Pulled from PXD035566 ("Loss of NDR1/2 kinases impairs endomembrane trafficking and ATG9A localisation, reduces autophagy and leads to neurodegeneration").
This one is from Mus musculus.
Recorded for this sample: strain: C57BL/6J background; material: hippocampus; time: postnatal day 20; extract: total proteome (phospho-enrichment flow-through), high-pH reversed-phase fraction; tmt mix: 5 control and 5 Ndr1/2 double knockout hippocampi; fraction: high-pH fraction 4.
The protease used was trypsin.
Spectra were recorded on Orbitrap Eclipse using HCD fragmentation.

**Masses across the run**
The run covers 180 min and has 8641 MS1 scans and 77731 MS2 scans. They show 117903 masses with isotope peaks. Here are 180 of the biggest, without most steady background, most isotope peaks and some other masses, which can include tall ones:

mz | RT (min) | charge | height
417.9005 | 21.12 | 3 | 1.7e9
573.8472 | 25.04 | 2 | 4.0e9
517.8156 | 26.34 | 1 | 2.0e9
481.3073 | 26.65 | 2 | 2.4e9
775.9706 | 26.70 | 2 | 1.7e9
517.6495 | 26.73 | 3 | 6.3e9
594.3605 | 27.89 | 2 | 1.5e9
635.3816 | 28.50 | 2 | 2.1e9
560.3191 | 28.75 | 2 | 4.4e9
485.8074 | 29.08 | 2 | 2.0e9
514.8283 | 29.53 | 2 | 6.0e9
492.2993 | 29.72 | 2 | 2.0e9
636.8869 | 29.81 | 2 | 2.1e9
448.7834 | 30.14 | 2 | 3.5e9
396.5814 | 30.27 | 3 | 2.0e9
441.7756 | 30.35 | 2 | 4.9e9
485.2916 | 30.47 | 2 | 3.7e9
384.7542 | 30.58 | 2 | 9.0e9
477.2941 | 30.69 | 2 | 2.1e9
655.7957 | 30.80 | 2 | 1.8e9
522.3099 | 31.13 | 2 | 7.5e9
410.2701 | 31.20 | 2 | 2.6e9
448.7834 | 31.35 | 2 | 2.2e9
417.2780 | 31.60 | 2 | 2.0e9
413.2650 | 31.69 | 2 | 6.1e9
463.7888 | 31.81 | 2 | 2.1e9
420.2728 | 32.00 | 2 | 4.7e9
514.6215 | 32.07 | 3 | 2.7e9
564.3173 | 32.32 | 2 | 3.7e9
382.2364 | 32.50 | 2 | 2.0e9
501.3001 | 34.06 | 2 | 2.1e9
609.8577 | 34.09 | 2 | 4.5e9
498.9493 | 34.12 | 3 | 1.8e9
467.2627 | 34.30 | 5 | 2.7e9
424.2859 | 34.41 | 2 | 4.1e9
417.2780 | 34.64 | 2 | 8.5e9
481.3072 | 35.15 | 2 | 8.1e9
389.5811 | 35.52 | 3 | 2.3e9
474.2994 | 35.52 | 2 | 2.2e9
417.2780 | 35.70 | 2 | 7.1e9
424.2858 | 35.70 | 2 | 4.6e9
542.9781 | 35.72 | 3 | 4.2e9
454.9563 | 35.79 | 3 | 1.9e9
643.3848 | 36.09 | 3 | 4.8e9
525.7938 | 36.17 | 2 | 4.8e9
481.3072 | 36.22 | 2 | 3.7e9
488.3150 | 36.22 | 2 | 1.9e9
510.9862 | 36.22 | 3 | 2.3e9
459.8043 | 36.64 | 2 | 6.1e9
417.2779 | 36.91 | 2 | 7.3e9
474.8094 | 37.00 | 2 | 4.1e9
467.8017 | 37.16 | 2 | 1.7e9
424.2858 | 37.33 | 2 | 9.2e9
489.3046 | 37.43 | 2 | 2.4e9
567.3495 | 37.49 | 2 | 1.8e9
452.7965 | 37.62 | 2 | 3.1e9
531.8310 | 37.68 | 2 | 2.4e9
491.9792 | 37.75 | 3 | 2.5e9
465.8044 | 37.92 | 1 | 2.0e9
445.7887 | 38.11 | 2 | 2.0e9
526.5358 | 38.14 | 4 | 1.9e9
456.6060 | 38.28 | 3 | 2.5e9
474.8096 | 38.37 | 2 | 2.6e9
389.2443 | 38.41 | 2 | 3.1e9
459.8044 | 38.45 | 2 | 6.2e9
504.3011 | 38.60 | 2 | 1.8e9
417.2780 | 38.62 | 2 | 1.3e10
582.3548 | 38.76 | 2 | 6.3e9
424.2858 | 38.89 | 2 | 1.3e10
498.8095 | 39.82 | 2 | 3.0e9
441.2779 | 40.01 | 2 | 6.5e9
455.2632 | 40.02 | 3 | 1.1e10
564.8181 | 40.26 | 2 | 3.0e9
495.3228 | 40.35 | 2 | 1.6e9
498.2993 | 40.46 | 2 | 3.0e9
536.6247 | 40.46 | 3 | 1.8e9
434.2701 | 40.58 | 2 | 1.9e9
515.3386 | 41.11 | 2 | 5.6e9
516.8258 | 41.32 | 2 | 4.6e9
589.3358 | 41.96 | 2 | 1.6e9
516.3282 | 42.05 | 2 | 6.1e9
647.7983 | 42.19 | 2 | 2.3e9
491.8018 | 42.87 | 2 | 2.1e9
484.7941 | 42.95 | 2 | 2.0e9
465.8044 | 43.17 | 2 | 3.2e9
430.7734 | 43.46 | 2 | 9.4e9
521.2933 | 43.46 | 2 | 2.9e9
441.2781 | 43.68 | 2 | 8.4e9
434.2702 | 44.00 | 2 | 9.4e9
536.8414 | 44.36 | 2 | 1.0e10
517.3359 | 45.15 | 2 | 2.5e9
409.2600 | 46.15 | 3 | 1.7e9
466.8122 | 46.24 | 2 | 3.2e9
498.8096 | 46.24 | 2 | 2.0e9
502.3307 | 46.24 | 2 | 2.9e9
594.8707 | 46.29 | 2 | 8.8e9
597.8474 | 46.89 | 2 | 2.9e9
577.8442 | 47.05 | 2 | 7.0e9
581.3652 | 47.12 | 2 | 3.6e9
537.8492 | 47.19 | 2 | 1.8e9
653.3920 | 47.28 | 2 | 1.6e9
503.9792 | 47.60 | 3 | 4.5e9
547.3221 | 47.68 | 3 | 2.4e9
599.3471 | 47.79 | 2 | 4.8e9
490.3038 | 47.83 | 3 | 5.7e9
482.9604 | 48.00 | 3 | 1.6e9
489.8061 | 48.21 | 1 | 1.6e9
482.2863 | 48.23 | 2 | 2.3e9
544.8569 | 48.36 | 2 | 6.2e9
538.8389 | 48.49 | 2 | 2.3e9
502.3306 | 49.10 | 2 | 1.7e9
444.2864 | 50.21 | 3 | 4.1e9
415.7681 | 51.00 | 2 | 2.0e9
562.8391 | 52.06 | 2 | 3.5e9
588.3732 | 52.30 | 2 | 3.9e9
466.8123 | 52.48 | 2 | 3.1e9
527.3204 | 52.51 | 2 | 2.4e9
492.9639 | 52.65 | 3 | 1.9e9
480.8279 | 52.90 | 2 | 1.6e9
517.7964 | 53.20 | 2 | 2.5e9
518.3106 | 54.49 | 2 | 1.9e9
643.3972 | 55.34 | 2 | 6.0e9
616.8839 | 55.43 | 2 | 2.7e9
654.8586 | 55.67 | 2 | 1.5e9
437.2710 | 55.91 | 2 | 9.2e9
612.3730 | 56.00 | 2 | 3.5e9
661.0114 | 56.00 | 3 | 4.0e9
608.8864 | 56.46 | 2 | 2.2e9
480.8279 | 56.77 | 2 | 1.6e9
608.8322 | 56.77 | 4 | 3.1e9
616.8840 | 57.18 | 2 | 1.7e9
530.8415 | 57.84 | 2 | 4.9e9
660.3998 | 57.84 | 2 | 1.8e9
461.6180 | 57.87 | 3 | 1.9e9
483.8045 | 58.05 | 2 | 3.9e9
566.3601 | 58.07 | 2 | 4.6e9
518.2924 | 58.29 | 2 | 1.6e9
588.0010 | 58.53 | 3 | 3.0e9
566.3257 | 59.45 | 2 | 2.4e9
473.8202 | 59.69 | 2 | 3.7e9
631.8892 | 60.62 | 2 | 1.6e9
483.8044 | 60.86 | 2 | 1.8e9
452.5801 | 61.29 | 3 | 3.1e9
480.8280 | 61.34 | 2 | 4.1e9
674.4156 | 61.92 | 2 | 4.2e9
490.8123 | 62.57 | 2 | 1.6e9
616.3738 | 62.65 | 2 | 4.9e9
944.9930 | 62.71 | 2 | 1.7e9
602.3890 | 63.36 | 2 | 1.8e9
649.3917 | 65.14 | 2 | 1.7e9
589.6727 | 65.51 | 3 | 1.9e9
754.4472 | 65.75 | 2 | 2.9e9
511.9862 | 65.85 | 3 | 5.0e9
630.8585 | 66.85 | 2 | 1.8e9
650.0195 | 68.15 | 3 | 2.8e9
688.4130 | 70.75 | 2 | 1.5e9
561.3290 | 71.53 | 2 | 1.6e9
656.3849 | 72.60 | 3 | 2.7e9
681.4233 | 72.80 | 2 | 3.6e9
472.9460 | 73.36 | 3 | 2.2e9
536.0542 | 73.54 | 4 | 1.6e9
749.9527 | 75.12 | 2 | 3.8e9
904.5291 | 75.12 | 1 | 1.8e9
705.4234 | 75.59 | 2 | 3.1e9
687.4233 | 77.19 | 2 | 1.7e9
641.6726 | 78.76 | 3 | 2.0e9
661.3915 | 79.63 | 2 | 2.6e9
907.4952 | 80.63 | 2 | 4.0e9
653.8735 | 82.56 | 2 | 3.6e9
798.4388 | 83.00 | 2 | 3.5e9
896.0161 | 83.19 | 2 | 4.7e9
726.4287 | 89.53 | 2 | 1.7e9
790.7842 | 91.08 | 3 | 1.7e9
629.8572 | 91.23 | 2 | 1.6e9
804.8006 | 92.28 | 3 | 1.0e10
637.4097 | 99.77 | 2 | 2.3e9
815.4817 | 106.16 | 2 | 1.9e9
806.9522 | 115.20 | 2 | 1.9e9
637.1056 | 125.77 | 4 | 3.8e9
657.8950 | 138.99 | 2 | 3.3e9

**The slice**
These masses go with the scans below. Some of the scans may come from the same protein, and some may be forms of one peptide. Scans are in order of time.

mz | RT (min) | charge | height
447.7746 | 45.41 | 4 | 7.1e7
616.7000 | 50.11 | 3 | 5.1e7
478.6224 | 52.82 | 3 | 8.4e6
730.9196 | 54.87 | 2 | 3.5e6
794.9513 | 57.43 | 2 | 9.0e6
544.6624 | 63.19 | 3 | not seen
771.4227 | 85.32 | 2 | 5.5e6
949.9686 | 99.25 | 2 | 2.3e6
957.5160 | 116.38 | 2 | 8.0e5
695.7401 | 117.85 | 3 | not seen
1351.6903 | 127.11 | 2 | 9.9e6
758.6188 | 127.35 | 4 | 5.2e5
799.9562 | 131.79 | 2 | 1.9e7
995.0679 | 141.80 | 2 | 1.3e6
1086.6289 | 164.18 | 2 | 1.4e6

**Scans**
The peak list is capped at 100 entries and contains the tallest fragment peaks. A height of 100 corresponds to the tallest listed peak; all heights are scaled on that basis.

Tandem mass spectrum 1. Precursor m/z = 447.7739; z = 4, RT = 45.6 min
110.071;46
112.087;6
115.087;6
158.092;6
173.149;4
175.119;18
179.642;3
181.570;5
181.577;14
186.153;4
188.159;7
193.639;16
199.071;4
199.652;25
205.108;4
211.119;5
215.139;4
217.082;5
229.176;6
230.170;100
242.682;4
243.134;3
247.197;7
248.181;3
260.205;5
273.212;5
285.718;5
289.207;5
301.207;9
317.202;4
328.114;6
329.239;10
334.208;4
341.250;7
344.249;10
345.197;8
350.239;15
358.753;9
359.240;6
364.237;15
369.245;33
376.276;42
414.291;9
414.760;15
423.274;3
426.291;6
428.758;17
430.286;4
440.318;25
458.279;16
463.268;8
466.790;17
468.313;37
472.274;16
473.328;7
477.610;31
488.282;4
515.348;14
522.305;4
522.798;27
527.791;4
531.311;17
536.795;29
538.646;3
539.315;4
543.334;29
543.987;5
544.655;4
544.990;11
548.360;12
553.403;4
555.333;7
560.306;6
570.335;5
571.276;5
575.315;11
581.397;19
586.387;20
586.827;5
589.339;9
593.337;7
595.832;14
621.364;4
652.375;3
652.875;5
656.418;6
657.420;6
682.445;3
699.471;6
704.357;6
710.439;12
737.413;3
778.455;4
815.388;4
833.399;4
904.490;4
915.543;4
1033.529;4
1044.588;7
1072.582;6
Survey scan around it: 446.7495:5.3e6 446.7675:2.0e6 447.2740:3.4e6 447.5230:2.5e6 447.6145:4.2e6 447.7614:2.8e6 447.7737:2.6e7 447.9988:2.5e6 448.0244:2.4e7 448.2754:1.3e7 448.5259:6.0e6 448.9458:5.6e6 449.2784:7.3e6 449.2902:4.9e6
Annotation: 376.28 (y1), 358.75 (y4 2+), 423.27 (y5 2+), 466.79 (y6 2+), 531.31 (y7 2+), 595.83 (y8 2+), 652.38 (y9 2+), 193.64 (b1 2+), 364.24 (b4 2+), 428.76 (b5 2+), 472.27 (b6 2+), 1072.58 (b7), 536.80 (b7 2+), 593.34 (b8 2+), 515.35 (y2-NH3), 586.39 (y3-NH3), 699.47 (y4-NH3), 350.24 (y4-NH3 2+), 414.76 (y5-NH3 2+), 915.54 (y6-NH3), 458.28 (y6-NH3 2+), 1044.59 (y7-NH3), 522.31 (y7-H2O 2+), 522.80 (y7-NH3 2+), 586.83 (y8-H2O 2+), 468.31 (b2-NH3), 581.40 (b3-NH3), 710.44 (b4-NH3), 463.27 (b6-H2O 2+), 527.79 (b7-H2O 2+), 112.09 (imm. R-NH3), 230.17 (cleaved tag)
Sequences that fit:
1. [TMT6plex]-RVLEESELARK[TMT6plex] 99%
Protein: Neurabin-2 (Ppp1r9b, Q6R891)

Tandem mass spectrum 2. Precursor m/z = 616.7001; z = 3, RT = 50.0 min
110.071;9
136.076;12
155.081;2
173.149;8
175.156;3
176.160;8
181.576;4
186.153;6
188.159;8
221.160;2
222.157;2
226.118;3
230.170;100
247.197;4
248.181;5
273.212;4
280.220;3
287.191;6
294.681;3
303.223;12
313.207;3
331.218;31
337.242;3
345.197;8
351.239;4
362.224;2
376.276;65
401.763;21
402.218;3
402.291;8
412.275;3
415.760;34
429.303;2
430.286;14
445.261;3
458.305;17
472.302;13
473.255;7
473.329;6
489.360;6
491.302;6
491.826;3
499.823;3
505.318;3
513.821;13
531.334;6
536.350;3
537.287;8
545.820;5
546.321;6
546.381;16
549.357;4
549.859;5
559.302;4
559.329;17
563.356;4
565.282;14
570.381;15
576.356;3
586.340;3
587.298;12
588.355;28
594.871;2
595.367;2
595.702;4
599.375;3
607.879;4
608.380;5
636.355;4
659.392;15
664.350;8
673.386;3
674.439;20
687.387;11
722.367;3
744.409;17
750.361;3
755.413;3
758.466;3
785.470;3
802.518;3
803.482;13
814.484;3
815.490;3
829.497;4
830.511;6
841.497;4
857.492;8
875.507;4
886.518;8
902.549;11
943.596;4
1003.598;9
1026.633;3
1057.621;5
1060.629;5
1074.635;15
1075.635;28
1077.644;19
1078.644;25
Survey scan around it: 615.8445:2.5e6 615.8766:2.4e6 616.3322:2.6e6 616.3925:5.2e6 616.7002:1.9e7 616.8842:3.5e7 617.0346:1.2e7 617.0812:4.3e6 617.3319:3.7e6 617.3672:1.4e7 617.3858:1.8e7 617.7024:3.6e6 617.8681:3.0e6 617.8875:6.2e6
Annotation: 376.28 (y1), 491.30 (y2), 588.36 (y3), 294.68 (y3 2+), 659.39 (y4), 758.47 (y5), 351.24 (b2 2+), 830.51 (b3), 415.76 (b3 2+), 943.60 (b4), 472.30 (b4 2+), 545.82 (b5 2+), 841.50 (y6-CH4SO), 1026.63 (b5-CH4SO), 802.52 (a3), 595.37 (parent-CH4SO 3+), 230.17 (cleaved tag), 546.32 (b5 2+ 13C), 595.70 (parent-CH4SO 3+ 13C)
Sequences that fit:
1. [TMT6plex]-K[TMT6plex]NEIM[Oxidation]VAPDK[TMT6plex] 99%
Protein: Dynein light chain roadblock-type 1 (Dynlrb1, P62627)

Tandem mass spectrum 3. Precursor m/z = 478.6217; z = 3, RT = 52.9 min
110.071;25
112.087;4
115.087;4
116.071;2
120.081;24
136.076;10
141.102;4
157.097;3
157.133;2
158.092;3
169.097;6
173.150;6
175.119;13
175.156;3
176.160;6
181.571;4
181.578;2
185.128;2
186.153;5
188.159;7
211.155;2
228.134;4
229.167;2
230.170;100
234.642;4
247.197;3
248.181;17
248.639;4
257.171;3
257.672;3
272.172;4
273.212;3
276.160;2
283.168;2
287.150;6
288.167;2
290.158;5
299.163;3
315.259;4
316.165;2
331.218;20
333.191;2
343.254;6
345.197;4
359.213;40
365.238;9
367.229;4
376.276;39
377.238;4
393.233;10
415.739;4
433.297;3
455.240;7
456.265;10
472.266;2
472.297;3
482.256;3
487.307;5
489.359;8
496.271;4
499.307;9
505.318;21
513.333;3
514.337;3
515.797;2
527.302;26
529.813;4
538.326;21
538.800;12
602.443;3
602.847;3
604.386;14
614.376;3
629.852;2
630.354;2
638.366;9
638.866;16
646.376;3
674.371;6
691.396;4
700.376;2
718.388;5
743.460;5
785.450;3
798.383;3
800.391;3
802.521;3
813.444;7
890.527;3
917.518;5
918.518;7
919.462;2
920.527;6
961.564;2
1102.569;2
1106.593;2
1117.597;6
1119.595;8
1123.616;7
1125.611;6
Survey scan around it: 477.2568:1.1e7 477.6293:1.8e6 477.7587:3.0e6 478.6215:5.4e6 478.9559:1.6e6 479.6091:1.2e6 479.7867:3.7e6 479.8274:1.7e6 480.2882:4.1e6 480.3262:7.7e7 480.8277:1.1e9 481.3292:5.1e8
Annotation: 376.28 (y1), 505.32 (y2), 604.39 (y3), 538.33 (y7 2+), 359.21 (b1), 456.27 (b2), 527.30 (b3), 674.37 (b4), 415.74 (b5 2+), 487.31 (y2-H2O), 743.46 (y4-NH3), 890.53 (y5-NH3), 961.56 (y6-NH3), 529.81 (y7-NH3 2+), 813.44 (b5-NH3), 331.22 (a1), 499.31 (a3), 646.38 (a4), 316.17 (int(PAF)), 472.27 (int(PAFR)), 700.38 (int(PAFRVE)), 112.09 (imm. R-NH3), 120.08 (imm. F), 230.17 (cleaved tag)
Sequences that fit:
1. [TMT6plex]-EPAFRVEK[TMT6plex] 99%
Protein: Small vasohibin-binding protein (Svbp, Q99LQ4)

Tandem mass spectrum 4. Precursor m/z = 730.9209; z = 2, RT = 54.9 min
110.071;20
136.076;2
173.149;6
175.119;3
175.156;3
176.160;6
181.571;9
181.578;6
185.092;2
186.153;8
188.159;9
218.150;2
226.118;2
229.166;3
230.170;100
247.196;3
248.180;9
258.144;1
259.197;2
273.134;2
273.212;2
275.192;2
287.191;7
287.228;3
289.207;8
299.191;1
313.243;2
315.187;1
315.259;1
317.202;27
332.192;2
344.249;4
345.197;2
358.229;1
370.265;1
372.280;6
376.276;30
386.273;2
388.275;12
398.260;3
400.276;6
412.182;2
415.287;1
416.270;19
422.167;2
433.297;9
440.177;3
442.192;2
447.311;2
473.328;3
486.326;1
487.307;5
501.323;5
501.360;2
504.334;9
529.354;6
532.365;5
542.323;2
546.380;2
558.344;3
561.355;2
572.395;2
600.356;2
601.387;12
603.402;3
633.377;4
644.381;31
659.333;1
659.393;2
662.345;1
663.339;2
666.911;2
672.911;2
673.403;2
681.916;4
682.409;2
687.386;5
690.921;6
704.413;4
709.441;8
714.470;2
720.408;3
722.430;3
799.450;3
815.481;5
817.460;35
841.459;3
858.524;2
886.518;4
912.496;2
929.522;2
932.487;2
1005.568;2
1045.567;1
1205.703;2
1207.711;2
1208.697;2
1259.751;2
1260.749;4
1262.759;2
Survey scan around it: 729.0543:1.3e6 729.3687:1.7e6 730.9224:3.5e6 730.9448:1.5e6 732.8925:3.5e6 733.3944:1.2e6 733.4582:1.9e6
Annotation: 376.28 (y1), 504.33 (y2), 633.38 (y3), 720.41 (y4), 817.46 (y5), 932.49 (y6), 1045.57 (y7), 317.20 (b1), 416.27 (b2), 529.35 (b3), 644.38 (b4), 486.33 (y2-H2O), 487.31 (y2-NH3), 799.45 (y5-H2O), 398.26 (b2-H2O), 289.21 (a1), 388.28 (a2), 501.36 (a3), 442.19 (int(PSEQ)), 230.17 (cleaved tag)
Sequences that fit:
1. [TMT6plex]-SVIDPSEQK[TMT6plex] 99%
Protein: a variant or close relative of Ankyrin repeat and sterile alpha motif domain-containing protein 1B (Anks1b, Q8BIZ1)

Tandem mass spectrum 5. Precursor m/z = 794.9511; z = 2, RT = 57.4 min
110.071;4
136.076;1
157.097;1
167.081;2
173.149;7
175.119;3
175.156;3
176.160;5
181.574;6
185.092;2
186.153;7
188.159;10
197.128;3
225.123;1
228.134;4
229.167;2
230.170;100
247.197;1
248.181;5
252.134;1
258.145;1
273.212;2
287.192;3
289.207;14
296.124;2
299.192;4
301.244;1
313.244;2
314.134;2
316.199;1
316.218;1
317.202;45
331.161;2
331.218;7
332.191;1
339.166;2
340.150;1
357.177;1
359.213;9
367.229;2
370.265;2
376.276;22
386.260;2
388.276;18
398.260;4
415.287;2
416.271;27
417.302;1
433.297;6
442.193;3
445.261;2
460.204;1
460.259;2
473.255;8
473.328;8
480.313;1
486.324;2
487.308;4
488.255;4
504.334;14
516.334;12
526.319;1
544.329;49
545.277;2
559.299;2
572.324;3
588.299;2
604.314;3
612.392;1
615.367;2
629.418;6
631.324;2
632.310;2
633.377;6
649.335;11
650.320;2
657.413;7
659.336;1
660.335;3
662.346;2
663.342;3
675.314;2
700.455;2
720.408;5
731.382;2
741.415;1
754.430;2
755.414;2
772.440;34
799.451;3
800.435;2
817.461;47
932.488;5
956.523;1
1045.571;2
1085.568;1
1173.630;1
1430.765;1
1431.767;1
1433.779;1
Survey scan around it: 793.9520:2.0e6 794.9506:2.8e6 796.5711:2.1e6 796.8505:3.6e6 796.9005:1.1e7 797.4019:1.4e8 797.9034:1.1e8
Annotation: 376.28 (y1), 504.33 (y2), 633.38 (y3), 720.41 (y4), 817.46 (y5), 932.49 (y6), 1045.57 (y7), 1173.63 (y8), 317.20 (b1), 416.27 (b2), 544.33 (b3), 657.41 (b4), 772.44 (b5), 956.52 (b7), 1085.57 (b8), 486.32 (y2-H2O), 487.31 (y2-NH3), 615.37 (y3-H2O), 799.45 (y5-H2O), 800.44 (y5-NH3), 398.26 (b2-H2O), 526.32 (b3-H2O), 754.43 (b5-H2O), 755.41 (b5-NH3), 289.21 (a1), 388.28 (a2), 516.33 (a3), 629.42 (a4), 157.10 (int(PS-CO)), 167.08 (int(PS-H2O)), 185.09 (int(PS)), 228.13 (int(VQ)), 296.12 (int(PSE-H2O)), 314.13 (int(PSE)), 357.18 (int(QID)), 442.19 (int(PSEQ)), 230.17 (cleaved tag)
Sequences that fit:
1. [TMT6plex]-SVQIDPSEQK[TMT6plex] 99%
Protein: Ankyrin repeat and sterile alpha motif domain-containing protein 1B (Anks1b, Q8BIZ1)

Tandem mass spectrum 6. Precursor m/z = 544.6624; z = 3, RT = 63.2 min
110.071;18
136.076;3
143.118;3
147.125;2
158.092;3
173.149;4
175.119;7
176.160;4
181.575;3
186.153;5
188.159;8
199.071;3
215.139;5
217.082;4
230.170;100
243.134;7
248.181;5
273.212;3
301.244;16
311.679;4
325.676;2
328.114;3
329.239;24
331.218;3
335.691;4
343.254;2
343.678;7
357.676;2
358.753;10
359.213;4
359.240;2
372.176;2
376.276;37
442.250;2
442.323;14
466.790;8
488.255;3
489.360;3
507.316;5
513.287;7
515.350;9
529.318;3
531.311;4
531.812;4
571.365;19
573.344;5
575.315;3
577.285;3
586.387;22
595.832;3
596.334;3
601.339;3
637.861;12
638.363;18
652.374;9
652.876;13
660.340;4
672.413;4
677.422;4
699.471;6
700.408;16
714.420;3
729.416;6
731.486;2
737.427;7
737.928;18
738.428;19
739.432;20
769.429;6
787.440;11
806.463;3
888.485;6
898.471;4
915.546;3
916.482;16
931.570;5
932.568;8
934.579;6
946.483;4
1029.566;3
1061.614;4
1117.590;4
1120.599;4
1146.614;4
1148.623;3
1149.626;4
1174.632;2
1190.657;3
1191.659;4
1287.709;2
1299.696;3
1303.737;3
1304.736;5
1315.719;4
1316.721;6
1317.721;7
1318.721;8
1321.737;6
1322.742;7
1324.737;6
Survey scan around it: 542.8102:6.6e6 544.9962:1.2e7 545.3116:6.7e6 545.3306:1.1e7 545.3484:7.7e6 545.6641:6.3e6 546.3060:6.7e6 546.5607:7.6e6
Against scan 1, the neutral mass is about 156.10 Da lighter. The peaks in common include scan 1's y1, y4 2+, y6 2+, y7 2+, y8 2+ and y9 2+. Shifted by that mass: that scan's b7 to 916.48 (b6 here).
Annotation: 376.28 (y1), 358.75 (y4 2+), 932.57 (y6), 466.79 (y6 2+), 1061.61 (y7), 531.31 (y7 2+), 1190.66 (y8), 595.83 (y8 2+), 1303.74 (y9), 652.37 (y9 2+), 329.24 (b1), 442.32 (b2), 571.37 (b3), 700.41 (b4), 787.44 (b5), 916.48 (b6), 1029.57 (b7), 515.35 (y2-NH3), 586.39 (y3-NH3), 699.47 (y4-NH3), 915.55 (y6-NH3), 769.43 (b5-H2O), 898.47 (b6-H2O), 301.24 (a1), 672.41 (a4), 888.49 (a6), 372.18 (int(LEE)), 230.17 (cleaved tag), 531.81 (y7 2+ 13C), 596.33 (y8 2+ 13C), 652.88 (y9 2+ 13C), 1191.66 (y8 13C)
Sequences that fit:
1. [TMT6plex]-VLEESELARK[TMT6plex] 99%
Protein: Neurabin-2 (Ppp1r9b, Q6R891)

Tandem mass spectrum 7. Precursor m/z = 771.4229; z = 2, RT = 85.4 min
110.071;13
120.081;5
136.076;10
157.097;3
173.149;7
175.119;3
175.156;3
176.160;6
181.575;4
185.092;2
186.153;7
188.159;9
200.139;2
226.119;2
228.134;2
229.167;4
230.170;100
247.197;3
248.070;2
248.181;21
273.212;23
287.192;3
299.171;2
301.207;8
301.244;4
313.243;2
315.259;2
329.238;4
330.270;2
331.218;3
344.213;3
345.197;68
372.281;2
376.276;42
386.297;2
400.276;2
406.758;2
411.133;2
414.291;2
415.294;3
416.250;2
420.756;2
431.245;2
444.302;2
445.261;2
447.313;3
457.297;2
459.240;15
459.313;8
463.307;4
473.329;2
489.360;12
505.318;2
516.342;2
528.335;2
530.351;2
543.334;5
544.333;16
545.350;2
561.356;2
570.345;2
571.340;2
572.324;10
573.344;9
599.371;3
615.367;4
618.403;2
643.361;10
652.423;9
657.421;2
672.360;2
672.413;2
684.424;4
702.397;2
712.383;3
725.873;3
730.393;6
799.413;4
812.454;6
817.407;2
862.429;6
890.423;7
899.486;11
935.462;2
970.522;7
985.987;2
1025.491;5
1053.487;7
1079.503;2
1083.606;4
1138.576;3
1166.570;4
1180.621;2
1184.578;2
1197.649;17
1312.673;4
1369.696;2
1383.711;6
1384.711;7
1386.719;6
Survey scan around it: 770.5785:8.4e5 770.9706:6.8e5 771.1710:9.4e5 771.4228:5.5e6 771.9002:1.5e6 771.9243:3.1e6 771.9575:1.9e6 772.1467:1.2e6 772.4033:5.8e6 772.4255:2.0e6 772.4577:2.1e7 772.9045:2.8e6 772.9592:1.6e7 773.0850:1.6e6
Annotation: 376.28 (y1), 489.36 (y2), 652.42 (y3), 812.45 (y4), 899.49 (y5), 970.52 (y6), 1083.61 (y7), 1197.65 (y8), 345.20 (b1), 459.24 (b2), 572.32 (b3), 643.36 (b4), 730.39 (b5), 890.42 (b6), 1053.49 (b7), 1166.57 (b8), 1180.62 (y8-NH3), 712.38 (b5-H2O), 431.25 (a2), 544.33 (a3), 615.37 (a4), 702.40 (a5), 862.43 (a6), 1025.49 (a7), 1138.58 (a8), 200.14 (int(NL-CO)), 228.13 (int(NL)), 248.07 (int(SC[Carbamidomethyl])), 299.17 (int(NLA)), 411.13 (int(SC[Carbamidomethyl]Y)), 136.08 (imm. Y), 230.17 (cleaved tag)
Sequences that fit:
1. [TMT6plex]-N[Deamidated]NLASC[Carbamidomethyl]YLK[TMT6plex] 99%
Protein: Kinesin light chain (Klc1, A0A5F8MPZ2) (or a close relative)

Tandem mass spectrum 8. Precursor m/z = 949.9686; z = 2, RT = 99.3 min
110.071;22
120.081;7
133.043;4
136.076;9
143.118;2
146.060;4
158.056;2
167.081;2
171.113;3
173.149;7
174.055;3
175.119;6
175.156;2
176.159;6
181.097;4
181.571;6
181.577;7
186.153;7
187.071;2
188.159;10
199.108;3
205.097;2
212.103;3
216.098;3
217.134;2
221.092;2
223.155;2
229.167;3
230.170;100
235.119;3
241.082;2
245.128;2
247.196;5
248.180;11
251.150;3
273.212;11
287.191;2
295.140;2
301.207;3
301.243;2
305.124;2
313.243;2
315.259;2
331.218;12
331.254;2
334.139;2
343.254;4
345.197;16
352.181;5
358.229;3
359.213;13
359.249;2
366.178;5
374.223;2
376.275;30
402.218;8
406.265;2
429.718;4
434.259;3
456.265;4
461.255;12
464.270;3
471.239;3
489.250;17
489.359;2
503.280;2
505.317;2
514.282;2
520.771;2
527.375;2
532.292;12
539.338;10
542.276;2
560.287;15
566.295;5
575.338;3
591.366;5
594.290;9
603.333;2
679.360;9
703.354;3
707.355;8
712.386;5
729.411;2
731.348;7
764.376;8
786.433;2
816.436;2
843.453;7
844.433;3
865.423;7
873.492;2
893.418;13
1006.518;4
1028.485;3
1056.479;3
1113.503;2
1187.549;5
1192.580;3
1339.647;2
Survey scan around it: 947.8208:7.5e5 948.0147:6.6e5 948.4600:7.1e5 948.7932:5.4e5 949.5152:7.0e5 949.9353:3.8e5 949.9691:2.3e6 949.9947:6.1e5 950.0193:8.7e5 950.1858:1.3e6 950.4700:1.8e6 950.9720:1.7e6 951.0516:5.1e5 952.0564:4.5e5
Annotation: 376.28 (y1), 539.34 (y2), 729.41 (y3), 786.43 (y4), 843.45 (y5), 1006.52 (y6), 1192.58 (y8), 1339.65 (y9), 345.20 (b1), 402.22 (b2), 489.25 (b3), 560.29 (b4), 707.36 (b5), 764.38 (b6), 893.42 (b7), 1056.48 (b8), 1113.50 (b9), 359.25 (y1-NH3), 712.39 (y3-NH3), 471.24 (b3-H2O), 542.28 (b4-H2O), 374.22 (a2), 461.26 (a3), 532.29 (a4), 679.36 (a5), 865.42 (a7), 1028.49 (a8), 216.10 (int(GSA)), 305.12 (int(GGW[Trp->Kynurenin])), 334.14 (int(FGE)), 120.08 (imm. F), 136.08 (imm. Y), 230.17 (cleaved tag)
Sequences that fit:
1. [TMT6plex]-DGSAFGEYGGW[Trp->Kynurenin]YK[TMT6plex] 90%
Protein: Kinesin light chain (Klc1, A0A5F8MPZ2)

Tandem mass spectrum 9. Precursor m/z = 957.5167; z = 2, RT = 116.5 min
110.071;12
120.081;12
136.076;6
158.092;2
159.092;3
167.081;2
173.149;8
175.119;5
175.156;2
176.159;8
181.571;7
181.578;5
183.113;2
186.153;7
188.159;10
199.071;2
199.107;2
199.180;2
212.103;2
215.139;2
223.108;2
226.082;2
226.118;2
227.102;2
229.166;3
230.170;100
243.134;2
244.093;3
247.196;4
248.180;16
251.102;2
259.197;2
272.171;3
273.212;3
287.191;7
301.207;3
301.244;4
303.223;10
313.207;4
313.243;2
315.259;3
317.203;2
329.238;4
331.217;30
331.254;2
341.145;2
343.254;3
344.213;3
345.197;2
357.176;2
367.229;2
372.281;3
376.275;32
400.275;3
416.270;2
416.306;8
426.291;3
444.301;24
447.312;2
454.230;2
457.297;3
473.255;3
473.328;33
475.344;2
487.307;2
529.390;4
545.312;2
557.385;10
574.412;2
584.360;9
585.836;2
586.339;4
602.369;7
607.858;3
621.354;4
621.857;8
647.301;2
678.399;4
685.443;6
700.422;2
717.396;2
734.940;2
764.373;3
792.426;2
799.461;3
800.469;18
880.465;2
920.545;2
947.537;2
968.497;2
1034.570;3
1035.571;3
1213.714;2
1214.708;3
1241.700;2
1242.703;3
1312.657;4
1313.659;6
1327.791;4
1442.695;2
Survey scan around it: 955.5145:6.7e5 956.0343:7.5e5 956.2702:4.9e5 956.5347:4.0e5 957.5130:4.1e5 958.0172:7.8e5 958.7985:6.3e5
Annotation: 376.28 (y1), 473.33 (y2), 602.37 (y3), 717.40 (y4), 880.47 (y5), 331.22 (b1), 444.30 (b2), 557.39 (b3), 685.44 (b4), 800.47 (b5), 947.54 (b6), 1034.57 (b7), 1312.66 (b9), 584.36 (y3-H2O), 426.29 (b2-H2O), 303.22 (a1), 416.31 (a2), 529.39 (a3), 357.18 (int(LQD)), 120.08 (imm. F), 136.08 (imm. Y), 230.17 (cleaved tag), 1035.57 (b7 13C), 1313.66 (b9 13C)
Sequences that fit:
1. [TMT6plex]-TLLQDFSYDEPK[TMT6plex] 99%
Protein: Arf-GAP with coiled-coil, ANK repeat and PH domain-containing protein (Acap3, Q6NXL5)

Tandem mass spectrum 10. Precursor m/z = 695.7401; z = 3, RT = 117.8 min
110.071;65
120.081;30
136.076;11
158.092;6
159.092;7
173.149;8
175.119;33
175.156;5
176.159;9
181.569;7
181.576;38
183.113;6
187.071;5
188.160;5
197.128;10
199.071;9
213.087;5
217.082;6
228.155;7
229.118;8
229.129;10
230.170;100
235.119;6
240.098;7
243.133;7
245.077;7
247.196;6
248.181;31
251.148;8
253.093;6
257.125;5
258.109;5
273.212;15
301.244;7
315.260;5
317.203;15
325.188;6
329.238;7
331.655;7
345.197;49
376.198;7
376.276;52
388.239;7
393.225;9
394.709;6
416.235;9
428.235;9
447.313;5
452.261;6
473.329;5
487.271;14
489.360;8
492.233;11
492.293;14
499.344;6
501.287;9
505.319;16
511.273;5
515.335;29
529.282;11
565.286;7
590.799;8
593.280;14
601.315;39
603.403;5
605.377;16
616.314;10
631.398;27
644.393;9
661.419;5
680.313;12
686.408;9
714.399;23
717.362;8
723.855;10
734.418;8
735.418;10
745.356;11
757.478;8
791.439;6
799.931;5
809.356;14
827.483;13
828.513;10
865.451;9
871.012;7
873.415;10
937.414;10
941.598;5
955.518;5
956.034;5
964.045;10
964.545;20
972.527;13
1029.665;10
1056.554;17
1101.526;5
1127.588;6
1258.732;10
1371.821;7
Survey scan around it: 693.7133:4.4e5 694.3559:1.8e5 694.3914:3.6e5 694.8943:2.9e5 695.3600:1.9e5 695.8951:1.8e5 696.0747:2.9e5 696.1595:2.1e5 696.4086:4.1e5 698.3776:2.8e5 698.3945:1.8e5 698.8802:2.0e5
Annotation: 376.28 (y1), 505.32 (y2), 661.42 (y3), 1029.67 (y7), 515.34 (y7 2+), 1258.73 (y9), 1371.82 (y10), 686.41 (y10 2+), 871.01 (y14 2+), 345.20 (b1), 416.24 (b2), 487.27 (b3), 601.32 (b4), 714.40 (b5), 827.48 (b6), 1056.55 (b8), 1127.59 (b9), 644.39 (y3-NH3), 757.48 (y4-NH3), 828.51 (y5-NH3), 941.60 (y6-NH3), 317.20 (a1), 388.24 (a2), 257.13 (int(AAN)), 230.17 (cleaved tag)
Sequences that fit:
1. [TMT6plex]-DAANLLNDALAIREK[TMT6plex] 99%
Protein: Kinesin light chain (Klc1, A0A5F8MPZ2)

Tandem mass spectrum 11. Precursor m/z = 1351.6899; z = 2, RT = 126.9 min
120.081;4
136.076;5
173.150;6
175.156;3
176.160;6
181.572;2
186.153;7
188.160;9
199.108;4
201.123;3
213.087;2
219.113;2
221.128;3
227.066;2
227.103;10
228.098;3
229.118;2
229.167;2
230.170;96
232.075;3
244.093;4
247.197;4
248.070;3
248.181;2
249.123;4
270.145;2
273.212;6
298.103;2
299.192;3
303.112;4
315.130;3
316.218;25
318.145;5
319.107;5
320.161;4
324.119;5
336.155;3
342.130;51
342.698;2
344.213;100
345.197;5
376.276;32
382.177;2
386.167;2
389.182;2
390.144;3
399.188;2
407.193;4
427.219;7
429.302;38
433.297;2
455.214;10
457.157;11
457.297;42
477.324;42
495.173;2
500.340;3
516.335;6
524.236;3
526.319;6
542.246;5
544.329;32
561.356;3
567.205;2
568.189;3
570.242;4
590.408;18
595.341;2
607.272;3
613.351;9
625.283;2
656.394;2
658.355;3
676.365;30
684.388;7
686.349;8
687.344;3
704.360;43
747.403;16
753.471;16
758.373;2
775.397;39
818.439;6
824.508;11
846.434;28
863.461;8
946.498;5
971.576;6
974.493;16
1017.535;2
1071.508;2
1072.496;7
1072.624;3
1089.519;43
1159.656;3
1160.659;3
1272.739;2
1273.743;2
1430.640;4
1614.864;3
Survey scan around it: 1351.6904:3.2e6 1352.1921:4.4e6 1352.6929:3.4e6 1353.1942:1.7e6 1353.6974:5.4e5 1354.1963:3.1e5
Annotation: 376.28 (y1), 477.32 (y2), 590.41 (y3), 753.47 (y4), 824.51 (y5), 971.58 (y6), 1072.62 (y7), 1159.66 (y8), 1272.74 (y9), 344.21 (b1), 457.30 (b2), 544.33 (b3), 704.36 (b4), 775.40 (b5), 846.43 (b6), 974.49 (b7), 1089.52 (b8), 1430.64 (b11), 526.32 (b3-H2O), 686.35 (b4-H2O), 758.37 (b5-NH3), 1071.51 (b8-H2O), 1072.50 (b8-NH3), 316.22 (a1), 429.30 (a2), 516.34 (a3), 676.37 (a4), 747.40 (a5), 818.44 (a6), 946.50 (a7), 199.11 (int(PE-CO)), 201.12 (int(IS)), 213.09 (int(DP)), 219.11 (int(FA)), 221.13 (int(TF-CO)), 227.10 (int(PE)), 229.12 (int(DL)), 232.08 (int(C[Carbamidomethyl]A)), 244.09 (int(QD)), 248.07 (int(SC[Carbamidomethyl])), 249.12 (int(TF)), 303.11 (int(C[Carbamidomethyl]AA)), 315.13 (int(AQD)), 318.15 (int(STF-H2O)), 319.11 (int(SC[Carbamidomethyl]A)), 320.16 (int(TFA)), 324.12 (int(DPE-H2O)), 336.16 (int(STF)), 342.13 (int(DPE)), 382.18 (int(FAY)), 386.17 (int(AAQD)), 390.14 (int(SC[Carbamidomethyl]AA)), 407.19 (int(STFA)), 455.21 (int(PEDL)), 457.16 (int(DPED)), 542.25 (int(PEDLS)), 120.08 (imm. F), 136.08 (imm. Y), 230.17 (cleaved tag), 1160.66 (y8 13C), 1273.74 (y9 13C)
Sequences that fit:
1. [TMT6plex]-NISC[Carbamidomethyl]AAQDPEDLSTFAYITK[TMT6plex] 99%
Protein: Ankyrin repeat and sterile alpha motif domain-containing protein 1B (Anks1b, Q8BIZ1)

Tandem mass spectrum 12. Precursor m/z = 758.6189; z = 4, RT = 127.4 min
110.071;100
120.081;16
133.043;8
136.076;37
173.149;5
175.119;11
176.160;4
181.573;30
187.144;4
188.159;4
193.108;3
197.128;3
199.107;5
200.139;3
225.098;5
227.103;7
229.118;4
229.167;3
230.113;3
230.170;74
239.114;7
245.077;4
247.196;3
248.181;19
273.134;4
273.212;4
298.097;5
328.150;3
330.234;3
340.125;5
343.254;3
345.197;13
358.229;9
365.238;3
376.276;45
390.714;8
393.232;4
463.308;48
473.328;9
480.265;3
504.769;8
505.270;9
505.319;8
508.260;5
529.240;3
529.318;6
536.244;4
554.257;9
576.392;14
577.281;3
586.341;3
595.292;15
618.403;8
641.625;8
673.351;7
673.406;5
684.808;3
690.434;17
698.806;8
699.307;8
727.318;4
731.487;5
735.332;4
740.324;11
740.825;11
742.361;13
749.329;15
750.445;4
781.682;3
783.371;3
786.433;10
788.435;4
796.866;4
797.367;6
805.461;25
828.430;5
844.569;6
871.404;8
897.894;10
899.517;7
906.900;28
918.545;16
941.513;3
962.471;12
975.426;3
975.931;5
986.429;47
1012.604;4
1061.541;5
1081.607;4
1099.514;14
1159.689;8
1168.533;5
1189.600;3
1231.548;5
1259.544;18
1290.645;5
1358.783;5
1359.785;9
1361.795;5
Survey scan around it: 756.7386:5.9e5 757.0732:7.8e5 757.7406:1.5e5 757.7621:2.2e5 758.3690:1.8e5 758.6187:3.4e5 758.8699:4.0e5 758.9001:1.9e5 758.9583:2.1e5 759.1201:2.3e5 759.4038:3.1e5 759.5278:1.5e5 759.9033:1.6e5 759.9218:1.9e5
Annotation: 376.28 (y1), 463.31 (y2), 576.39 (y3), 690.43 (y4), 805.46 (y5), 918.55 (y6), 1081.61 (y7), 345.20 (b1), 508.26 (b2), 595.29 (b3), 742.36 (b4), 871.40 (b5), 986.43 (b6), 1099.51 (b7), 1259.54 (b8), 698.81 (b9 2+), 749.33 (b10 2+), 906.90 (b13 2+), 975.43 (b14 2+), 673.41 (y4-NH3), 788.44 (y5-NH3), 577.28 (b3-H2O), 740.32 (b10-H2O 2+), 796.87 (b11-H2O 2+), 897.89 (b13-H2O 2+), 480.27 (a2), 1231.55 (a8), 229.12 (int(DL)), 239.11 (int(HT)), 245.08 (int(ED)), 298.10 (int(C[Carbamidomethyl]H)), 340.13 (int(SDH)), 529.24 (int(DHYL)), 110.07 (imm. H), 120.08 (imm. F), 133.04 (imm. C(cam)), 136.08 (imm. Y), 230.17 (cleaved tag), 699.31 (b9 2+ 13C), 740.83 (b10-H2O 2+ 13C), 797.37 (b11-H2O 2+ 13C), 975.93 (b14 2+ 13C)
Sequences that fit:
1. [TMT6plex]-DYSFEDLC[Carbamidomethyl]HTISDHYLDNLSK[TMT6plex] isolated at M+1 99%
Protein: Ankyrin repeat and sterile alpha motif domain-containing protein 1B (Anks1b, Q8BIZ1)

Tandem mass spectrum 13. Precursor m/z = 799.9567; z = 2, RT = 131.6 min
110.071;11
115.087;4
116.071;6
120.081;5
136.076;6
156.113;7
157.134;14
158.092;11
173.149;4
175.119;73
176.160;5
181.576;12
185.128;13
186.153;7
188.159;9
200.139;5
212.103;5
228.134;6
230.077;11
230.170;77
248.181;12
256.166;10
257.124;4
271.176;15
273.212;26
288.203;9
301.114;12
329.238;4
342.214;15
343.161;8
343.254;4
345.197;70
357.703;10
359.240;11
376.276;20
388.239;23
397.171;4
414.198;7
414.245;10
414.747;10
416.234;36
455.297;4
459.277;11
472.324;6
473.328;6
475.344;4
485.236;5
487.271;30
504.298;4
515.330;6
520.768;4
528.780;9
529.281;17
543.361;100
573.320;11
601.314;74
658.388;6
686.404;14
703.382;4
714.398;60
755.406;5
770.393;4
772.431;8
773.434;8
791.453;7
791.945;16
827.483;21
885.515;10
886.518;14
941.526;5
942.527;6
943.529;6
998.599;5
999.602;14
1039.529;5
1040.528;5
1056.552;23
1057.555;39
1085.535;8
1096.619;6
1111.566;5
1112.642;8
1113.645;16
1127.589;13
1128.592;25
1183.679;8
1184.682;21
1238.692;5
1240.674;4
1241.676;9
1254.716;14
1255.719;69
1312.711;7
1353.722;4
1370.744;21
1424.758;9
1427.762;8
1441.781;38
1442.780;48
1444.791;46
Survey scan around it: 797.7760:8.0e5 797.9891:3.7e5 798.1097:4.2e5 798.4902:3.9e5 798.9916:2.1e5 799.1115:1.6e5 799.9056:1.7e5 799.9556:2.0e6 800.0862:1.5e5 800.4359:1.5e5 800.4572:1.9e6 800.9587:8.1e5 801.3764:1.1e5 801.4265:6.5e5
Relative to scan 10, the neutral mass is about 486.30 Da lighter. Recurring here: that scan's b1, b2, b3, b4, b5, b6, b8 and b9. Shifted by that mass: that scan's y3 to 175.12 (y1 here), y7 to 543.36 (y5 here), y9 to 772.43 (y7 here), y10 to 885.52 (y8 here).
Annotation: 175.12 (y1), 288.20 (y2), 359.24 (y3), 472.32 (y4), 543.36 (y5), 658.39 (y6), 772.43 (y7), 885.52 (y8), 998.60 (y9), 1112.64 (y10), 1183.68 (y11), 1254.72 (y12), 345.20 (b1), 416.23 (b2), 487.27 (b3), 601.31 (b4), 714.40 (b5), 827.48 (b6), 941.53 (b7), 1056.55 (b8), 1127.59 (b9), 1240.67 (b10), 158.09 (y1-NH3), 271.18 (y2-NH3), 342.21 (y3-NH3), 455.30 (y4-NH3), 755.41 (y7-NH3), 1039.53 (b8-NH3), 388.24 (a2), 459.28 (a3), 573.32 (a4), 686.40 (a5), 157.13 (int(AL-CO)), 185.13 (int(AL)), 200.14 (int(NL-CO)), 228.13 (int(NL)), 230.08 (int(ND)), 256.17 (int(ALA)), 257.12 (int(AAN)), 301.11 (int(NDA)), 343.16 (int(LND)), 414.20 (int(LNDA)), 230.17 (cleaved tag), 773.43 (y7 13C), 942.53 (b7 13C), 943.53 (b7 13C2), 1040.53 (b8-NH3 13C)
Sequences that fit:
1. [TMT6plex]-DAANLLNDALAIR 99%
Protein: Kinesin light chain (Klc1, A0A5F8MPZ2)

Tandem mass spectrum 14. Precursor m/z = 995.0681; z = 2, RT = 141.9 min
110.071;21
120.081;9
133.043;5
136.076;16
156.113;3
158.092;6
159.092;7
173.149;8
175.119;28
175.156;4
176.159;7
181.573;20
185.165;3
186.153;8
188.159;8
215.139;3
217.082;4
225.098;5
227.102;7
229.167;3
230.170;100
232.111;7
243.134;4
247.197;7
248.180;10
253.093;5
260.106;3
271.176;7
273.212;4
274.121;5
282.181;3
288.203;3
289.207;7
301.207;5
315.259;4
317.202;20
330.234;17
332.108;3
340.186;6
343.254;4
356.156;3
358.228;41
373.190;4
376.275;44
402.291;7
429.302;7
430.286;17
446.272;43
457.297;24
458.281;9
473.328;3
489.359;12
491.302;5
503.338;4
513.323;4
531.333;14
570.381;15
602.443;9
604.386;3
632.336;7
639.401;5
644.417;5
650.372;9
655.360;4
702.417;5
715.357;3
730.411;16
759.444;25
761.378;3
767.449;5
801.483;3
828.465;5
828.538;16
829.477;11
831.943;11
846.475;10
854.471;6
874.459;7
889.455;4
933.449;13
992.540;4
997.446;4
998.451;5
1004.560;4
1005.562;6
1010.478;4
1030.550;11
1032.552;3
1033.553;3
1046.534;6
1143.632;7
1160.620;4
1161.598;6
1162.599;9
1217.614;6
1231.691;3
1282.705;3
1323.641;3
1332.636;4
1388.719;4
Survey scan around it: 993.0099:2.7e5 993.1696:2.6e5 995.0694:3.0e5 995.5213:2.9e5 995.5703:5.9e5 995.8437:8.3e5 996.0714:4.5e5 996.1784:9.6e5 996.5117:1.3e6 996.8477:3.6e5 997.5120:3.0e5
Annotation: 376.28 (y1), 489.36 (y2), 602.44 (y3), 828.54 (y5), 317.20 (b1), 430.29 (b2), 531.33 (b3), 644.42 (b4), 759.44 (b5), 846.48 (b6), 1032.55 (b7), 1161.60 (b8), 513.32 (b3-H2O), 828.47 (b6-H2O), 289.21 (a1), 402.29 (a2), 503.34 (a3), 1004.56 (a7), 340.19 (int(PEL)), 159.09 (imm. W), 230.17 (cleaved tag), 1033.55 (b7 13C)
Sequences that fit:
1. [TMT6plex]-SLTLDSWEPELLK[TMT6plex] 99%
Protein: Arf-GAP with coiled-coil, ANK repeat and PH domain-containing protein (Acap3, Q6NXL5)
Another precursor seems to contribute: [TMT6plex]-QVIC[Carbamidomethyl]VYTDDFTDRLGVLEADSAIR [z=3] - 175.12 (y1), 288.20 (y2), 446.27 (y4), 457.30 (b2), 570.38 (b3), 632.34 (y6), 730.41 (b4), 761.38 (y7), 829.48 (b5), 874.46 (y8), 992.54 (b6), 1030.55 (y10), 1143.63 (y11), 1323.64 (b9)

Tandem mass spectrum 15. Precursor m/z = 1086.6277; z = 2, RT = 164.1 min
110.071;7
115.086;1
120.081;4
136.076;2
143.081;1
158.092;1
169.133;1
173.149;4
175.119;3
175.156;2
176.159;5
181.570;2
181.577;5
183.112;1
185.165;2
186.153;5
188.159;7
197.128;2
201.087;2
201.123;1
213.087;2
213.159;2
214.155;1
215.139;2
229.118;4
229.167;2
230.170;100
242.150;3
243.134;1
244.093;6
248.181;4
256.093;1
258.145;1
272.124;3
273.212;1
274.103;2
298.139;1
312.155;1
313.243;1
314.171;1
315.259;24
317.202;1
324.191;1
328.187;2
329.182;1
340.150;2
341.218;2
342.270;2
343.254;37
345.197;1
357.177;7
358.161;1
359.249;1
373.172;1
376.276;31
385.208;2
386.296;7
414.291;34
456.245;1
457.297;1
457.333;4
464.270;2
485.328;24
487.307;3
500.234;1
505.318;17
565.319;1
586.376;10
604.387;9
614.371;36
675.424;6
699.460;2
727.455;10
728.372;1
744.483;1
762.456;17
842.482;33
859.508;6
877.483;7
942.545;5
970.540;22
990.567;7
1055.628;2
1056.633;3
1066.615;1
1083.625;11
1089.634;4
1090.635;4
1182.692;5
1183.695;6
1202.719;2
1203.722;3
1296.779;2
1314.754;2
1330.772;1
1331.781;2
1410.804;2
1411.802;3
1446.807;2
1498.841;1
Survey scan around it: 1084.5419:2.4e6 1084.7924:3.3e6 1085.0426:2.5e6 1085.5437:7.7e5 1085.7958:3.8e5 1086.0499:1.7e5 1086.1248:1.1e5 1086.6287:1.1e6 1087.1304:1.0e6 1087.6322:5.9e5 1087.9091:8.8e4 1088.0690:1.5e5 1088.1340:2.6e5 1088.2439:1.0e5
Annotation: 376.28 (y1), 505.32 (y2), 604.39 (y3), 675.42 (y4), 762.46 (y5), 877.48 (y6), 990.57 (y7), 1089.63 (y8), 1202.72 (y9), 1330.77 (y10), 343.25 (b1), 414.29 (b2), 485.33 (b3), 614.37 (b4), 727.46 (b5), 842.48 (b6), 970.54 (b7), 1083.63 (b8), 1182.69 (b9), 1410.80 (b11), 359.25 (y1-NH3), 487.31 (y2-H2O), 586.38 (y3-H2O), 315.26 (a1), 386.30 (a2), 457.33 (a3), 699.46 (a5), 942.55 (a7), 1055.63 (a8), 115.09 (int(AA-CO)), 143.08 (int(AA)), 185.17 (int(LV-CO)), 201.09 (int(AE)), 201.12 (int(LD-CO)), 213.16 (int(LV)), 214.16 (int(QL-CO)), 215.14 (int(EL-CO)), 229.12 (int(LD)), 242.15 (int(QL)), 243.13 (int(EL)), 244.09 (int(DQ)), 256.09 (int(DSA-H2O)), 258.15 (int(SAV)), 272.12 (int(AAE)), 274.10 (int(DSA)), 314.17 (int(AEL)), 328.19 (int(VID)), 340.15 (int(ELD-H2O)), 341.22 (int(QLV)), 357.18 (int(LDQ)), 358.16 (int(ELD)), 373.17 (int(DSAV)), 385.21 (int(AAEL)), 456.25 (int(DQLV)), 230.17 (cleaved tag), 1056.63 (a8 13C), 1090.64 (y8 13C), 1183.70 (b9 13C), 1203.72 (y9 13C), 1331.78 (y10 13C), 1411.80 (b11 13C)
Sequences that fit:
1. [TMT6plex]-LAAELDQLVIDSAVEK[TMT6plex] 99%
Protein: Arf-GAP with coiled-coil, ANK repeat and PH domain-containing protein (Acap3, Q6NXL5)

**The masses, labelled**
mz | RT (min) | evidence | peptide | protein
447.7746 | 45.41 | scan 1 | [TMT6plex]-RVLEESELARK[TMT6plex] | Ppp1r9b
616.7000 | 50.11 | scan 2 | [TMT6plex]-K[TMT6plex]NEIM[Oxidation]VAPDK[TMT6plex] | Dynlrb1
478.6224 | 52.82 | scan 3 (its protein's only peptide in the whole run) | [TMT6plex]-EPAFRVEK[TMT6plex] | Svbp (rests on one peptide)
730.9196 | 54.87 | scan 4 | [TMT6plex]-SVIDPSEQK[TMT6plex] | a variant or close relative of Anks1b
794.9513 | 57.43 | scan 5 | [TMT6plex]-SVQIDPSEQK[TMT6plex] | Anks1b
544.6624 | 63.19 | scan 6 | [TMT6plex]-VLEESELARK[TMT6plex] | Ppp1r9b
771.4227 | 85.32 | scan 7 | [TMT6plex]-N[Deamidated]NLASC[Carbamidomethyl]YLK[TMT6plex] | Klc1 (or a close relative)
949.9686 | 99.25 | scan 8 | [TMT6plex]-DGSAFGEYGGW[Trp->Kynurenin]YK[TMT6plex] | Klc1
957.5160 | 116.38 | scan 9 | [TMT6plex]-TLLQDFSYDEPK[TMT6plex] | Acap3
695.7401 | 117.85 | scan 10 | [TMT6plex]-DAANLLNDALAIREK[TMT6plex] | Klc1
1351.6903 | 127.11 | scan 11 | [TMT6plex]-NISC[Carbamidomethyl]AAQDPEDLSTFAYITK[TMT6plex] | Anks1b
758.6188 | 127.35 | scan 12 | [TMT6plex]-DYSFEDLC[Carbamidomethyl]HTISDHYLDNLSK[TMT6plex] isolated at M+1 | Anks1b
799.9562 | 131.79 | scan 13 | [TMT6plex]-DAANLLNDALAIR | Klc1
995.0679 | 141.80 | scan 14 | [TMT6plex]-SLTLDSWEPELLK[TMT6plex] | Acap3
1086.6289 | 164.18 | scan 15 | [TMT6plex]-LAAELDQLVIDSAVEK[TMT6plex] | Acap3

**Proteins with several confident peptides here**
- Scans 1 and 6: 2 peptides of Neurabin-2 (Ppp1r9b, Q6R891). These scans cover residues 781-791 of its 817 residues.
- Scans 4, 5, 11 and 12: 4 peptides of Ankyrin repeat and sterile alpha motif domain-containing protein 1B (Anks1b, Q8BIZ1) or of its close relatives.
- Scans 7, 8, 10 and 13: 4 peptides of Kinesin light chain (Klc1, A0A5F8MPZ2). These scans cover residues 273-287, 385-393 and 442-454 of its 637 residues. 1 of the peptides could also come from a close relative.
- Scans 9, 14 and 15: 3 peptides of Arf-GAP with coiled-coil, ANK repeat and PH domain-containing protein (Acap3, Q6NXL5). These scans cover residues 218-233, 247-258 and 457-469 of its 833 residues.